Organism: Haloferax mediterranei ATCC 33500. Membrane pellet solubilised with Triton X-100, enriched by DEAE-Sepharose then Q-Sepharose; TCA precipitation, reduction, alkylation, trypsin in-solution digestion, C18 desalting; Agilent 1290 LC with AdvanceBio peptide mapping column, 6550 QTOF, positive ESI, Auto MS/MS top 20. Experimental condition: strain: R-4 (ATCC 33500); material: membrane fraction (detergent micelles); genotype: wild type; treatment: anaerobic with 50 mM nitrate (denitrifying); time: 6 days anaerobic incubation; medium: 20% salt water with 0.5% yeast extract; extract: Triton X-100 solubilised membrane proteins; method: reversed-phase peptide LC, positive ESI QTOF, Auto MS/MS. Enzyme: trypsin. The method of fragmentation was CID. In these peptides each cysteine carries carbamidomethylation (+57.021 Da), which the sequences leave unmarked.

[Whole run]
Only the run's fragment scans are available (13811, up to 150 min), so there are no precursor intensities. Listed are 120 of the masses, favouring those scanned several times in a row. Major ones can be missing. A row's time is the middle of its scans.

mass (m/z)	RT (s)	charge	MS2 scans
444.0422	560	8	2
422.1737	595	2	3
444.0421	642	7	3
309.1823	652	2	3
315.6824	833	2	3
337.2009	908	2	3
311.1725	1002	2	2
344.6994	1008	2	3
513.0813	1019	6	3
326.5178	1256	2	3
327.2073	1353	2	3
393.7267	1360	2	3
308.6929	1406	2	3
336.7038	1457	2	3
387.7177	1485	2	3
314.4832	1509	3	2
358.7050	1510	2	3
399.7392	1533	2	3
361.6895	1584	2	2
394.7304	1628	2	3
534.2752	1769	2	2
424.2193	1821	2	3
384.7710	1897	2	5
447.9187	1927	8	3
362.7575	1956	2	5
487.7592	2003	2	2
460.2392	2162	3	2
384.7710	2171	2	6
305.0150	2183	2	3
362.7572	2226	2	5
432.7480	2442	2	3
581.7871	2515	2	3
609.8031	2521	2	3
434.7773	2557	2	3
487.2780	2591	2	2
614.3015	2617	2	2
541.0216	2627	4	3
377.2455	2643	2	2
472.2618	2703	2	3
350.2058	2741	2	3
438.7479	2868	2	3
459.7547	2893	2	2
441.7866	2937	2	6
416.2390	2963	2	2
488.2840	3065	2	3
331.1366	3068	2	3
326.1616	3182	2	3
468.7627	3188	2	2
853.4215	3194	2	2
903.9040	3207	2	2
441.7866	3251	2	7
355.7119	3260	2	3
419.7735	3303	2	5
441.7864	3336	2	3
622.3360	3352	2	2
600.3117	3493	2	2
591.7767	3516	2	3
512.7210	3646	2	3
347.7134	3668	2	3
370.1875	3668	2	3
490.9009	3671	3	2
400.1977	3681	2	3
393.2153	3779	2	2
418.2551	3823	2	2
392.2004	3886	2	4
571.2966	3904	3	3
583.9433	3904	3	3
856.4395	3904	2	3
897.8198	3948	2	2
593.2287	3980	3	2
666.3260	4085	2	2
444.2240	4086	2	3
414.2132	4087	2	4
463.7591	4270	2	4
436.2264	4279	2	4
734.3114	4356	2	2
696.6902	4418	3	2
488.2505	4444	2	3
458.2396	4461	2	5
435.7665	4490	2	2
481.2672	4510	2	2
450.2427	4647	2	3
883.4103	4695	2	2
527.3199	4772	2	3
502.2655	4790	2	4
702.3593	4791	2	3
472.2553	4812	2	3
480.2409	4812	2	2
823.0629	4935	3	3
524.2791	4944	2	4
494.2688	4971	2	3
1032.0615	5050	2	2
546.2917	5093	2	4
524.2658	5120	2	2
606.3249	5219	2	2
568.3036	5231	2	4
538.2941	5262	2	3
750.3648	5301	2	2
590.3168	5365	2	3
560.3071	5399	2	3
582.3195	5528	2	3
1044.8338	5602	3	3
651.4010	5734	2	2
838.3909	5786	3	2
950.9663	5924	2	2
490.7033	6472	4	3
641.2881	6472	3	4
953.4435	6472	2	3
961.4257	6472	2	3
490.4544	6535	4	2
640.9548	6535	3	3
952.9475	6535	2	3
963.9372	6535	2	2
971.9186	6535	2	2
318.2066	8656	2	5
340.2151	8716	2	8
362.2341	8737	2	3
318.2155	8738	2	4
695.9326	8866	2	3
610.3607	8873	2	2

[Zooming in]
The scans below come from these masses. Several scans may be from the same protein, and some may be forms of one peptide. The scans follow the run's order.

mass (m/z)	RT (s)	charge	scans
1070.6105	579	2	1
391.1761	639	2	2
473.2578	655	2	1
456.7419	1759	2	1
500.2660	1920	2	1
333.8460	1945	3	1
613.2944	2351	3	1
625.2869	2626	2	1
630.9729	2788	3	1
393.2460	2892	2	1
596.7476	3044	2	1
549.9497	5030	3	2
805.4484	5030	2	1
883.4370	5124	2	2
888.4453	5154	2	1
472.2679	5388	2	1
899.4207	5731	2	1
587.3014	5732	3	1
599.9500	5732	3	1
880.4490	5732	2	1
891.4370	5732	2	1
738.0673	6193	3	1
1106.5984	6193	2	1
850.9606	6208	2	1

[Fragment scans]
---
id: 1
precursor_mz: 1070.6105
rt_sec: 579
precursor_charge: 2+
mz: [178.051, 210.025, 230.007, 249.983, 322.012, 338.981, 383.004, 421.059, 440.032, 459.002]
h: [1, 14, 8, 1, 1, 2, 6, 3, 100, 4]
Identified fragments: no ion series assigned
Best match: unassigned

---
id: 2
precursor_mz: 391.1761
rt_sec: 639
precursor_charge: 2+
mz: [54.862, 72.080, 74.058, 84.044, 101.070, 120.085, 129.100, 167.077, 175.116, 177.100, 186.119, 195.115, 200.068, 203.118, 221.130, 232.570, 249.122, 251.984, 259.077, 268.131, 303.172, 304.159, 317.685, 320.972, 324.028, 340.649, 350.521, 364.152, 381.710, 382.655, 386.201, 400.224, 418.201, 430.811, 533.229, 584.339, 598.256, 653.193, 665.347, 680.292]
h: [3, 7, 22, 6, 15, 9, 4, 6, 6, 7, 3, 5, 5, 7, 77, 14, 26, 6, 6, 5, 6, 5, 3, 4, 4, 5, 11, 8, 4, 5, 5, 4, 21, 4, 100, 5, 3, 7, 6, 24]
Identified fragments: 175.116 = y_1, 303.172 = y_3, 418.201 = y_4, 533.229 = y_5, 680.292 = y_6, 340.649 = y_6(2+), 249.122 = b_2, 364.152 = b_3, 74.058 = a_1, 221.130 = a_2, 382.655 = precursor-17(2+)
Best match: TFDDGAR [confident, 98%]

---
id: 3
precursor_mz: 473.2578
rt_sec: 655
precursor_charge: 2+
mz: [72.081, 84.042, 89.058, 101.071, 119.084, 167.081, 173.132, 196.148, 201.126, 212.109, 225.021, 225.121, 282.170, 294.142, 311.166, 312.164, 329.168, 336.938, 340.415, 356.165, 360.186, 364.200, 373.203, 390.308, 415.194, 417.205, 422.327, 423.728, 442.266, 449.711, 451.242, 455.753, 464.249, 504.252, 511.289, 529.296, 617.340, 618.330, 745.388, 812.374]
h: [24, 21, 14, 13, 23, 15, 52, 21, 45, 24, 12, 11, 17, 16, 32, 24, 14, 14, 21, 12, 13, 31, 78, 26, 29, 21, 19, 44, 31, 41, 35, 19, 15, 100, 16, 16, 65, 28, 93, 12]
Identified fragments: 504.252 = y_5, 617.340 = y_6, 745.388 = y_7, 373.203 = y_7(2+), 423.728 = y_8(2+), 201.126 = b_2, 442.266 = b_4, 529.296 = b_5, 364.200 = y_7-18(2+), 311.166 = b_3-18, 511.289 = b_5-18, 173.132 = a_2, 464.249 = precursor-18(2+), 72.081 = V immonium, 101.071 = Q immonium
Best match: VTQLSGGQR [likely, 65%]

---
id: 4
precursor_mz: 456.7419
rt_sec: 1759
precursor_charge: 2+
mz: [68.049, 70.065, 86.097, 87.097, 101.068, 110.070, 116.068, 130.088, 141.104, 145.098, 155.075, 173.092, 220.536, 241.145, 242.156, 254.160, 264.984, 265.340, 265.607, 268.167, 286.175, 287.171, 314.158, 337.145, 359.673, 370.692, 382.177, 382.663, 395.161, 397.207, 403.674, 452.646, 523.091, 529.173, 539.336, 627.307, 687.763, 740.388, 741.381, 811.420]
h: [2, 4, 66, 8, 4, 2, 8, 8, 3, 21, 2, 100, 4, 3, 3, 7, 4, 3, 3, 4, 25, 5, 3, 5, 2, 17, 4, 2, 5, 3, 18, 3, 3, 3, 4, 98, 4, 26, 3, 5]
Identified fragments: 627.307 = y_5, 314.158 = y_5(2+), 740.388 = y_6, 811.420 = y_7, 173.092 = b_2, 286.175 = b_3, 268.167 = b_3-18, 145.098 = a_2, 254.160 = internal PR, 70.065 = P immonium, 86.097 = L/I immonium
Best match: TALPRPEE [probable, 95%]

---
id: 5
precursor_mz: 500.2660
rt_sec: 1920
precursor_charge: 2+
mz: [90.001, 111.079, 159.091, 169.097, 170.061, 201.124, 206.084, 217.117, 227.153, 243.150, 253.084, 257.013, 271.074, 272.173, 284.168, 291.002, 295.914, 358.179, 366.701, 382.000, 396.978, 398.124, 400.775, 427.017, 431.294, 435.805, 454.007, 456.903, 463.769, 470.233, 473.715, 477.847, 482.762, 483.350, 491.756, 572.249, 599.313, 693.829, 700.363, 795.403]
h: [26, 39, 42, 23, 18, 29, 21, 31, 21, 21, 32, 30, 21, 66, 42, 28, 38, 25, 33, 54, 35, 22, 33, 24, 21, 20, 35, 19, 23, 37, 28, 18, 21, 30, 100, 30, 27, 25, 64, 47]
Identified fragments: 284.168 = y_2, 599.313 = y_5, 700.363 = y_6, 272.173 = a_2, 491.756 = precursor-17(2+), 159.091 = W immonium
Best match: WLTTVDHK [probable, 90%]

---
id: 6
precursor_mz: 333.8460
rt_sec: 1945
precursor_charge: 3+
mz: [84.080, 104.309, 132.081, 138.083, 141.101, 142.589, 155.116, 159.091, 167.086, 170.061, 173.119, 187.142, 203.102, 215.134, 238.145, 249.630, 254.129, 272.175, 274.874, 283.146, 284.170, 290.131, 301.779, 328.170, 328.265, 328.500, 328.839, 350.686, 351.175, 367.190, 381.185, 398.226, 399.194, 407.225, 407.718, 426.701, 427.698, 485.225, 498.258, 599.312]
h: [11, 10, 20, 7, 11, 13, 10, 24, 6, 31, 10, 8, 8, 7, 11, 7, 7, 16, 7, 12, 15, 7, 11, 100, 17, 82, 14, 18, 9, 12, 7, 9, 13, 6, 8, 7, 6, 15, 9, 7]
Identified fragments: 284.170 = y_2, 142.589 = y_2(2+), 399.194 = y_3, 498.258 = y_4, 599.312 = y_5, 350.686 = y_6(2+), 407.225 = y_7(2+), 381.185 = y_3-18, 398.226 = y_7-18(2+), 272.175 = a_2, 328.170 = precursor-17(3+), 84.080 = K-17 immonium, 159.091 = W immonium
Best match: WLTTVDHK [confident, 99%]

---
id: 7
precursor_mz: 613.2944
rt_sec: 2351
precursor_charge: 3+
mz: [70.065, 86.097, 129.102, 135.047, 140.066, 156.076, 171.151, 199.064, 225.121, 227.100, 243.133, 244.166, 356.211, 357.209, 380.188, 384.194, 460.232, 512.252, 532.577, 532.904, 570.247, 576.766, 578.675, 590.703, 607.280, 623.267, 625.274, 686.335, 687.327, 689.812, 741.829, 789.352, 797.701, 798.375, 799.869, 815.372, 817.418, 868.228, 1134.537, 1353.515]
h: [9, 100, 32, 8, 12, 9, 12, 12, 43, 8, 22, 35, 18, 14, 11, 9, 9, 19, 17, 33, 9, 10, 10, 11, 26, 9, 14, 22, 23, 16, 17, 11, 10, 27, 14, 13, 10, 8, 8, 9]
Identified fragments: 244.166 = y_2, 460.232 = y_4, 686.335 = y_6, 815.372 = y_7, 576.766 = y_10(2+), 741.829 = y_13(2+), 798.375 = y_14(2+), 243.133 = b_2, 356.211 = b_3, 512.252 = b_9(2+), 129.102 = y_1-18, 689.812 = y_12-17(2+), 225.121 = b_2-18, 1134.537 = b_10-18, 789.352 = b_14-17(2+), 607.280 = precursor-18(3+), 227.100 = internal EP, 70.065 = P immonium, 86.097 = L/I immonium
Best match: (ac)-SILSDKEHAEPESEPK [probable, 90%]

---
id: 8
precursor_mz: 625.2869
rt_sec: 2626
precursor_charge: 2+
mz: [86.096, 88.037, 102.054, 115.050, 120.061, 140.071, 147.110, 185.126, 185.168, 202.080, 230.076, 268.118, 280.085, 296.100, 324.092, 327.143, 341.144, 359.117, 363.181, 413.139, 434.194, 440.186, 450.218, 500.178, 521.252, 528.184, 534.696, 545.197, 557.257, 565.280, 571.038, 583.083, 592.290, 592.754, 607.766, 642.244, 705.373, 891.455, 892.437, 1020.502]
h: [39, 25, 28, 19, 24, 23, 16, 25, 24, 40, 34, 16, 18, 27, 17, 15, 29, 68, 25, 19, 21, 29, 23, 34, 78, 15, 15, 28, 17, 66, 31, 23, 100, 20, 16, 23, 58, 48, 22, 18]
Identified fragments: 147.110 = y_1, 363.181 = y_3, 450.218 = y_4, 521.252 = y_5, 592.290 = y_6, 705.373 = y_7, 891.455 = y_8, 1020.502 = y_9, 230.076 = b_2, 359.117 = b_3, 545.197 = b_4, 202.080 = a_2, 185.126 = internal LA, 86.096 = L/I immonium, 102.054 = E immonium
Best match: DNEWLAASTDK [confident, 99%]

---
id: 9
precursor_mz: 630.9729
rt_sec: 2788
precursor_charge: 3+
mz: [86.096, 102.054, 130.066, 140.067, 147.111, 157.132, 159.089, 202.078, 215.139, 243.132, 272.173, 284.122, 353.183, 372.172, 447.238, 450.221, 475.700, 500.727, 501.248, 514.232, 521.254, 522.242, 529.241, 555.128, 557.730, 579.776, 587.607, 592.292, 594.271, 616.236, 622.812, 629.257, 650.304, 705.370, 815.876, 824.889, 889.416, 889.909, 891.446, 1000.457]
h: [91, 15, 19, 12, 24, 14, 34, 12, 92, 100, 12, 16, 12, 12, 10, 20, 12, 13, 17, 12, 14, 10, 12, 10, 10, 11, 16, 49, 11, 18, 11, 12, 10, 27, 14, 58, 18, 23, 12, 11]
Compared with scan 8, this peptide measures about 641.34 Da heavier. Recurring here: that scan's y_1, y_4, y_5, y_6, y_7 and y_8. Moved by the same mass: that scan's b_3 to 1000.457 (b_9 here).
Identified fragments: 147.111 = y_1, 450.221 = y_4, 521.254 = y_5, 592.292 = y_6, 705.370 = y_7, 353.183 = y_7(2+), 891.446 = y_8, 824.889 = y_15(2+), 889.416 = y_16(2+), 243.132 = b_2, 372.172 = b_3, 1000.457 = b_9, 500.727 = b_9(2+), 650.304 = b_11(2+), 815.876 = y_15-18(2+), 215.139 = a_2, 86.096 = L/I immonium, 102.054 = E immonium, 159.089 = W immonium
Best match: IEEAAKDNEWLAASTDK [confident, 99%]

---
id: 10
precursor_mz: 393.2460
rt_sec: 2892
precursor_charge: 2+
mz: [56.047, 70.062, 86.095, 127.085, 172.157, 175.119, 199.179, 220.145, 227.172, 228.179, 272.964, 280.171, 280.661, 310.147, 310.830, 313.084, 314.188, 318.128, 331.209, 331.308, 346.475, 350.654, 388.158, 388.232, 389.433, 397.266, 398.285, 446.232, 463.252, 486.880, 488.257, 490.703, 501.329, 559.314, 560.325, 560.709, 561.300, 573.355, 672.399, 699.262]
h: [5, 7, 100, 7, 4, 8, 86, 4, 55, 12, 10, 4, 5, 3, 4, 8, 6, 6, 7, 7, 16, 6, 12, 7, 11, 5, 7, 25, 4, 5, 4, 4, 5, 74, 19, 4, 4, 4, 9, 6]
Identified fragments: 175.119 = y_1, 331.209 = y_3, 446.232 = y_4, 559.314 = y_5, 672.399 = y_6, 227.172 = b_2, 314.188 = y_3-17, 199.179 = a_2, 86.095 = L/I immonium
Best match: LILDGVR [probable, 85%]

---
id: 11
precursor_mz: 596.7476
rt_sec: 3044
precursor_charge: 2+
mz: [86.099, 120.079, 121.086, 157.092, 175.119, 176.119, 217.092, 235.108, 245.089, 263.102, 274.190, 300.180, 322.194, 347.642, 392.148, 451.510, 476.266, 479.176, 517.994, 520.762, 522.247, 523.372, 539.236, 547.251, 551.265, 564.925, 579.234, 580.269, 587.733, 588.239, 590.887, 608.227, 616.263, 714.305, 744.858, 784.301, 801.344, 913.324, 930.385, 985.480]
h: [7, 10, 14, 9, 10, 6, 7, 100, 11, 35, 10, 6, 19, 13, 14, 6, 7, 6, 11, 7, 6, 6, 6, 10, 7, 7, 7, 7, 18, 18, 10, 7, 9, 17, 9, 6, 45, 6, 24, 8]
Identified fragments: 175.119 = y_1, 801.344 = y_6, 930.385 = y_7, 539.236 = y_8(2+), 263.102 = b_2, 392.148 = b_3, 479.176 = b_4, 245.089 = b_2-18, 235.108 = a_2, 587.733 = precursor-18(2+), 588.239 = precursor-17(2+), 120.079 = F immonium
Best match: DFESDNYFR [confident, 98%]

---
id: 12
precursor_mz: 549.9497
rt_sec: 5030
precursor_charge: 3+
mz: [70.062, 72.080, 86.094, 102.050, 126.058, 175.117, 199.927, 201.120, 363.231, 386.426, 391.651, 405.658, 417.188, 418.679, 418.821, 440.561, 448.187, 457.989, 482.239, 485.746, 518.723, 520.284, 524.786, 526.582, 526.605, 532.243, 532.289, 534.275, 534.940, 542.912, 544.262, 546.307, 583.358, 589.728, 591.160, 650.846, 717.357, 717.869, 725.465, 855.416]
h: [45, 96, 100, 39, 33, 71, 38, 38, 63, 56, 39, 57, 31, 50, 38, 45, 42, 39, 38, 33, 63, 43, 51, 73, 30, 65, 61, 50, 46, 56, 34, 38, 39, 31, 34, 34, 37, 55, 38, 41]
Identified fragments: no ion series assigned
Best match: no confident match

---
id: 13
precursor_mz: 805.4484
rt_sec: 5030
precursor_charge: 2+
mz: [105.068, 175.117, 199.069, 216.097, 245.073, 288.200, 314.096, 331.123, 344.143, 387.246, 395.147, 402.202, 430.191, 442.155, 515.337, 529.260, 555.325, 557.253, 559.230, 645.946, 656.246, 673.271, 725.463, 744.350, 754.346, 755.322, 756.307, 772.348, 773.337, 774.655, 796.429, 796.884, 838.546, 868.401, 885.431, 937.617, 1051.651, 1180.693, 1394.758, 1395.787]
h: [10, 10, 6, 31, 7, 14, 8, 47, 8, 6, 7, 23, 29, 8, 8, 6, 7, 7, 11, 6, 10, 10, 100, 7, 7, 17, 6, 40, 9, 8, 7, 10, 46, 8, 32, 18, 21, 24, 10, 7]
Identified fragments: 175.117 = y_1, 288.200 = y_2, 515.337 = y_4, 725.463 = y_6, 838.546 = y_7, 937.617 = y_8, 1051.651 = y_9, 1180.693 = y_10, 216.097 = b_2, 331.123 = b_3, 430.191 = b_4, 559.230 = b_5, 673.271 = b_6, 772.348 = b_7, 885.431 = b_8, 199.069 = b_2-17, 314.096 = b_3-17, 656.246 = b_6-17, 754.346 = b_7-18, 755.322 = b_7-17, 868.401 = b_8-17, 744.350 = a_7, 796.429 = precursor-18(2+), 344.143 = internal DVE
Best match: SQDVENVIPIQVLR [confident, 99%]

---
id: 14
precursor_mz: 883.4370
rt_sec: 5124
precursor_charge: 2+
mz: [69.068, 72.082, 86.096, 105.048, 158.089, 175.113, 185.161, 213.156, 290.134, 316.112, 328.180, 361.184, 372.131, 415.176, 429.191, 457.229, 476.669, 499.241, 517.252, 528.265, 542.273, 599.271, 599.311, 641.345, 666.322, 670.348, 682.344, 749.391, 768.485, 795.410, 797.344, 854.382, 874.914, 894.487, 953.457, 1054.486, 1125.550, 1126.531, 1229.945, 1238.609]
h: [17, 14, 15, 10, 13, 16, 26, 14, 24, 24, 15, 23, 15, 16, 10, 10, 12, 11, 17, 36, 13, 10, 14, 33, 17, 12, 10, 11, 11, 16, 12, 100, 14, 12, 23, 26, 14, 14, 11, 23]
Identified fragments: 361.184 = y_3, 666.322 = y_6, 854.382 = y_8, 953.457 = y_9, 1054.486 = y_10, 1125.550 = y_11, 1238.609 = y_12, 213.156 = b_2, 457.229 = b_4, 528.265 = b_5, 641.345 = b_6, 795.410 = b_8-18, 894.487 = b_9-18, 874.914 = precursor-17(2+), 316.112 = internal DEA, 72.082 = V immonium, 86.096 = L/I immonium
Best match: IVDEALATVGMSAFADR [confident, 99%]

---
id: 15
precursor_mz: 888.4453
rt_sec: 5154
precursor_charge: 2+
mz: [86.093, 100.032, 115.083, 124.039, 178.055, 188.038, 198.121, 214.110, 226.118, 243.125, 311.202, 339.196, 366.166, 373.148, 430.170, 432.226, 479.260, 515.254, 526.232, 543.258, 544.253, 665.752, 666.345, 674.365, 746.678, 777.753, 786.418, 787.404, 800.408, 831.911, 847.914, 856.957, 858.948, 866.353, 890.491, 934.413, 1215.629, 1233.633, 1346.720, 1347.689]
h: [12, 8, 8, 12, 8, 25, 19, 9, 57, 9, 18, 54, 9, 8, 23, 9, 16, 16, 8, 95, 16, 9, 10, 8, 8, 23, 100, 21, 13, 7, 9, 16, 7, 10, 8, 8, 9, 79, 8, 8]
Identified fragments: 666.345 = y_6, 1233.633 = y_11, 1346.720 = y_12, 786.418 = y_14(2+), 430.170 = b_4, 543.258 = b_5, 1215.629 = y_11-18, 479.260 = b_5-64, 526.232 = b_5-17, 198.121 = internal PQ-28, 226.118 = internal PQ
Best match: GM(ox)PQIPIEIDSDGFIK [probable, 90%]

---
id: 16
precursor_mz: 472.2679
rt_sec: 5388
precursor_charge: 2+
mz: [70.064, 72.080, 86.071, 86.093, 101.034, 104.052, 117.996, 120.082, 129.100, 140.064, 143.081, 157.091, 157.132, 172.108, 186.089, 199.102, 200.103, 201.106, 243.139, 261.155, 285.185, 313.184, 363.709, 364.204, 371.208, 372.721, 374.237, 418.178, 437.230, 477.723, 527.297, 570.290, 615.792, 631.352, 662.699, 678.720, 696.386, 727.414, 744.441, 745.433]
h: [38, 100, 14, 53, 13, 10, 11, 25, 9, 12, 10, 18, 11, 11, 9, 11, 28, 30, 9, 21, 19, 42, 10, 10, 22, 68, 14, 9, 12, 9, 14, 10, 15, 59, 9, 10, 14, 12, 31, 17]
Identified fragments: 261.155 = y_2, 374.237 = y_3, 631.352 = y_5, 744.441 = y_6, 372.721 = y_6(2+), 101.034 = b_1, 200.103 = b_2, 313.184 = b_3, 570.290 = b_5, 129.100 = y_1-18, 727.414 = y_6-17, 364.204 = y_6-17(2+), 172.108 = a_2, 285.185 = a_3, 371.208 = internal IAW, 72.080 = V immonium, 86.093 = L/I immonium
Best match: (carb)-GVIAWLNK [probable, 90%]

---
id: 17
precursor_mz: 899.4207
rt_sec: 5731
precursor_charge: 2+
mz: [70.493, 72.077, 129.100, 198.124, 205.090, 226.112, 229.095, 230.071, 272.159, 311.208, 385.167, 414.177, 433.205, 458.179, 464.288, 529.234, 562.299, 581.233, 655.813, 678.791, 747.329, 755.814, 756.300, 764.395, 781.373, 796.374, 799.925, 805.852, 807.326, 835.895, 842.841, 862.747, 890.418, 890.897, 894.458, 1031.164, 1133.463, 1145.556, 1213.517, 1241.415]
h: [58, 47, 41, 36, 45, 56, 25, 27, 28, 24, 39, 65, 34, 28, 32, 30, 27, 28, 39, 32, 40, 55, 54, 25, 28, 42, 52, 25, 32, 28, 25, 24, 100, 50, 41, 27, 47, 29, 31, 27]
Identified fragments: 464.288 = y_4, 781.373 = y_7, 894.458 = y_8, 414.177 = b_4, 796.374 = y_14-18(2+), 890.418 = precursor-18(2+), 890.897 = precursor-17(2+), 433.205 = internal DGFI
Best match: GMPQIPIEIDSDGFIK + a calcium ion in place of two protons (+37.947 Da) (site open) [possible, 40%]

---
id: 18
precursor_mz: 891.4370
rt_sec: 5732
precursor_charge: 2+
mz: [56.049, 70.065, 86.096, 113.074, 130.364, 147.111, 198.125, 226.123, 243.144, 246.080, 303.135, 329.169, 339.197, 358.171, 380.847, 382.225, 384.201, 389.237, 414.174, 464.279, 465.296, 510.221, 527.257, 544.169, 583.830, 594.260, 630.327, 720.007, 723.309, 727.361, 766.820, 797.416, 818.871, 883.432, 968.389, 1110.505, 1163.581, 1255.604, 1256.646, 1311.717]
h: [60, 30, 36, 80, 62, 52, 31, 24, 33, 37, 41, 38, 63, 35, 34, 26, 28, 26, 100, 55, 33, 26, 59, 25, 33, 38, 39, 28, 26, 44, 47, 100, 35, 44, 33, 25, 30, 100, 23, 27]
Identified fragments: 147.111 = y_1, 464.279 = y_4, 1255.604 = y_11, 414.174 = b_4, 527.257 = b_5, 339.197 = internal PQI, 70.065 = P immonium, 86.096 = L/I immonium
Best match: GMPQIPIEIDSDGFIK with a sodium ion in place of a proton (+21.982 Da); the site is not settled [possible, 40%]

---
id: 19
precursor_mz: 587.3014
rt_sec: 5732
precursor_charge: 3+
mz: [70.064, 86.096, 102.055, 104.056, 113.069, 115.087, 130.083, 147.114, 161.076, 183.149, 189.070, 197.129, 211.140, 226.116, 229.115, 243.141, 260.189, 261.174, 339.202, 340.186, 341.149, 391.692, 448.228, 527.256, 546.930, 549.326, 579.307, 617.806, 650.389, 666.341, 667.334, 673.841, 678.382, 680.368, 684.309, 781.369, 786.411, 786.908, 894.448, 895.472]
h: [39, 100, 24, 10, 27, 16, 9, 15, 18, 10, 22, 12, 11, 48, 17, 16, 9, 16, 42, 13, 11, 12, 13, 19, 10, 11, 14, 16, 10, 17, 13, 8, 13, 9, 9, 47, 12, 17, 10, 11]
Relative to scan 15, this peptide measures about 15.99 Da lighter. Shared peaks include that scan's y_6 and y_14(2+). Moved by the same mass: that scan's b_5 to 527.256.
Identified fragments: 147.114 = y_1, 579.307 = y_5, 666.341 = y_6, 781.369 = y_7, 894.448 = y_8, 786.411 = y_14(2+), 189.070 = b_2, 527.256 = b_5, 130.083 = y_1-17, 161.076 = a_2, 226.116 = internal PQ, 229.115 = internal ID, 339.202 = internal PQI, 340.186 = internal PIE, 70.064 = P immonium, 86.096 = L/I immonium, 102.055 = E immonium, 104.056 = M immonium, 786.908 = y_14(2+) 13C
Best match: GMPQIPIEIDSDGFIK [probable, 90%]

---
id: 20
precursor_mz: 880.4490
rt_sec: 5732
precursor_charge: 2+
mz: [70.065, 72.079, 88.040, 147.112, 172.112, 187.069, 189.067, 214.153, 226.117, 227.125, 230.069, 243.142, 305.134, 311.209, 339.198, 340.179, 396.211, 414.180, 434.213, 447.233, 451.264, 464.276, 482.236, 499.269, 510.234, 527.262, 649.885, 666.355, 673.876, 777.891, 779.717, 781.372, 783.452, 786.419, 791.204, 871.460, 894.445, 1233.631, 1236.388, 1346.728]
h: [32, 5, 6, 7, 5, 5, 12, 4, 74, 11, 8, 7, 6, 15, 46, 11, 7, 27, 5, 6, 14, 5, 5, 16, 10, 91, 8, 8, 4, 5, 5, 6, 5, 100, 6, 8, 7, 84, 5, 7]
Same neutral mass as scan 19, at another charge and at about the same time. Recurring here: scan 19's b_2, b_5, y_1, y_6, y_7, y_8 and y_14(2+).
Identified fragments: 147.112 = y_1, 666.355 = y_6, 781.372 = y_7, 894.445 = y_8, 1233.631 = y_11, 1346.728 = y_12, 786.419 = y_14(2+), 189.067 = b_2, 414.180 = b_4, 527.262 = b_5, 777.891 = y_14-17(2+), 510.234 = b_5-17, 499.269 = a_5, 226.117 = internal PQ, 70.065 = P immonium, 88.040 = D immonium
Best match: GMPQIPIEIDSDGFIK [probable, 90%]

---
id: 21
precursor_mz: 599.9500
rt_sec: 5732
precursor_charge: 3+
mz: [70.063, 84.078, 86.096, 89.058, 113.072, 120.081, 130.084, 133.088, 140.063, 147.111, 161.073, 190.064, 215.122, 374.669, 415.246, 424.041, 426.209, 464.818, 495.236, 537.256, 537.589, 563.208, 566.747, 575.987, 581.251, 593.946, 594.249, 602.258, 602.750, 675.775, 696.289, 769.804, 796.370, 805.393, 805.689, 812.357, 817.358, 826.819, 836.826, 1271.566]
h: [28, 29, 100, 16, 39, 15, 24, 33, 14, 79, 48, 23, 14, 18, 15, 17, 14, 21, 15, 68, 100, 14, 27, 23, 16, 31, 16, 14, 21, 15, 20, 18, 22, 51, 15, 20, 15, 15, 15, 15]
Identified fragments: no ion series assigned
Best match: unknown

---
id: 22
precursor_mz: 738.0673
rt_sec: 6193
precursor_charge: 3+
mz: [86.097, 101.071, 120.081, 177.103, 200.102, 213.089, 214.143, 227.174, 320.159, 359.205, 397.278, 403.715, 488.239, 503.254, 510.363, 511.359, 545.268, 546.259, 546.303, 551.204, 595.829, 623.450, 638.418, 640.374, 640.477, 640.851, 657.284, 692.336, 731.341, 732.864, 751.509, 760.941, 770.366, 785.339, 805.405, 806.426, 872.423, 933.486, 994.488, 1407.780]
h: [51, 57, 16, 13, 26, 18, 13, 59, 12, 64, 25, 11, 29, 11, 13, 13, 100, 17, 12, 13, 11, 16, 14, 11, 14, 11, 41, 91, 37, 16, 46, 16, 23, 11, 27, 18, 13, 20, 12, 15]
Identified fragments: 359.205 = y_3, 488.239 = y_4, 545.268 = y_5, 692.336 = y_6, 805.405 = y_7, 933.486 = y_8, 731.341 = y_14(2+), 227.174 = b_2, 397.278 = b_4, 510.363 = b_5, 623.450 = b_6, 751.509 = b_7, 1407.780 = b_14, 200.102 = internal AQ, 86.097 = L/I immonium, 101.071 = Q immonium, 120.081 = F immonium
Best match: LILGLLQPDTGSAQLFGEPSR [confident, 99%]

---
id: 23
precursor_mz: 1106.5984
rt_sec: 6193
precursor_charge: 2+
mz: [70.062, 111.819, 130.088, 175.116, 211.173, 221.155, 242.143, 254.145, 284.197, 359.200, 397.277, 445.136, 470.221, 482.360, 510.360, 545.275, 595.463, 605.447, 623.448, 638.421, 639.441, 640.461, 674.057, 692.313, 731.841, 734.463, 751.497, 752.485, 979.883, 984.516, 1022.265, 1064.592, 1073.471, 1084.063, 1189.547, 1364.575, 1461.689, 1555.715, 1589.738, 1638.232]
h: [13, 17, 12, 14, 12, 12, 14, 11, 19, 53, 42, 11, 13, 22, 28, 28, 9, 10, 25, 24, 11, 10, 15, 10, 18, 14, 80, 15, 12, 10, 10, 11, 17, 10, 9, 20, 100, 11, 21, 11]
Same neutral mass as scan 22, at another charge and at about the same time. Recurring here: that scan's b_4, b_5, b_6, b_7, y_3 and y_5.
Identified fragments: 175.116 = y_1, 359.200 = y_3, 545.275 = y_5, 1461.689 = y_14, 1589.738 = y_15, 397.277 = b_4, 510.360 = b_5, 623.448 = b_6, 751.497 = b_7, 984.516 = y_19-18(2+), 734.463 = b_7-17, 70.062 = P immonium
Best match: LILGLLQPDTGSAQLFGEPSR [probable, 90%]

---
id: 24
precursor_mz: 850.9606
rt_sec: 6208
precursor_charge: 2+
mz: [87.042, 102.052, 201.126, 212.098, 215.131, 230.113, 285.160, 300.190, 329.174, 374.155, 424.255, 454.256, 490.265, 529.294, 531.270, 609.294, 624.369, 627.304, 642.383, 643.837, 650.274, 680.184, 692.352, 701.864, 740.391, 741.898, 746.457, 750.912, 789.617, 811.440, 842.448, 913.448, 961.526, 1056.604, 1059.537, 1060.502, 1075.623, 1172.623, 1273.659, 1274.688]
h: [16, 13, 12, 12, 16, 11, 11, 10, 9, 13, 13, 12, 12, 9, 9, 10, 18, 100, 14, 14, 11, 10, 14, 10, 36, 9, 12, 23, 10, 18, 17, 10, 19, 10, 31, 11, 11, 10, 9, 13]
Against scan 4, this peptide measures about 788.44 Da heavier. The peaks in common include scan 4's y_5 and y_6. Shifted by that mass: that scan's b_2 to 961.526 (b_9 here).
Identified fragments: 374.155 = y_3, 627.304 = y_5, 740.391 = y_6, 811.440 = y_7, 1059.537 = y_9, 1172.623 = y_10, 1273.659 = y_11, 750.912 = y_13(2+), 201.126 = b_2, 300.190 = b_3, 529.294 = b_5, 642.383 = b_6, 961.526 = b_9, 609.294 = y_5-18, 692.352 = y_12-18(2+), 741.898 = y_13-18(2+), 624.369 = b_6-18, 1056.604 = b_10-18, 842.448 = precursor-17(2+), 230.113 = internal QT, 490.265 = internal QTLF
Best match: SIVQTLFTALPRPEE [confident, 99%]

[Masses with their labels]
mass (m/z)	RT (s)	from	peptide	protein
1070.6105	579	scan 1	not assigned	-
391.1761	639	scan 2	TFDDGAR	znuC
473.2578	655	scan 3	VTQLSGGQR (uncertain)	znuC, if the peptide is right
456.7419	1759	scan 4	TALPRPEE	petA
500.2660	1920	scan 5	WLTTVDHK	coxA
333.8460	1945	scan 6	WLTTVDHK	coxA
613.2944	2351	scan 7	(ac)-SILSDKEHAEPESEPK	znuC
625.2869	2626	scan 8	DNEWLAASTDK	petA
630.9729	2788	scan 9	IEEAAKDNEWLAASTDK	petA
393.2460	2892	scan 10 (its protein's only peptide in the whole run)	LILDGVR	DUF2073 domain-containing protein (I3R8Y5) (rests on one peptide)
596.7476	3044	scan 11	DFESDNYFR	petA
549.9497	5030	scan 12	not assigned	-
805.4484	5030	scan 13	SQDVENVIPIQVLR	petA
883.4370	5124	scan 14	IVDEALATVGMSAFADR	znuC
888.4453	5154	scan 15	GM(ox)PQIPIEIDSDGFIK	petA
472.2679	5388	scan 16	(carb)-GVIAWLNK	petA
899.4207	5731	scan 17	GMPQIPIEIDSDGFIK, carrying a calcium ion in place of two protons (+37.947 Da) at an undetermined site (only a guess)	petA, if the peptide is right
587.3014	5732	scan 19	GMPQIPIEIDSDGFIK	petA
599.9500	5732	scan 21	not assigned	-
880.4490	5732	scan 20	GMPQIPIEIDSDGFIK	petA
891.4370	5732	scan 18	GMPQIPIEIDSDGFIK with a sodium ion in place of a proton (+21.982 Da); the site is not settled (only a guess)	petA, if the peptide is right
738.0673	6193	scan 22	LILGLLQPDTGSAQLFGEPSR	znuC
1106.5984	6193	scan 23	LILGLLQPDTGSAQLFGEPSR	znuC
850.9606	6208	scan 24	SIVQTLFTALPRPEE	petA

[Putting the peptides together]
- Scans 2, 7, 14, 22 and 23: 4 peptides of Cobalamin import ATP-binding protein BtuD (znuC, I3R776). These scans cover residues 2-17, 71-98 and 140-156 of its 266 residues. Scan 3 may belong here too.
- Scans 4, 8, 9, 11, 13, 15, 16, 19, 20 and 24: 8 peptides of Cytochrome B (petA, I3R7V4). These scans cover residues 66-81, 131-139, 188-201, 205-229 and 267-281 of its 281 residues. Scans 17 and 18 may belong here too.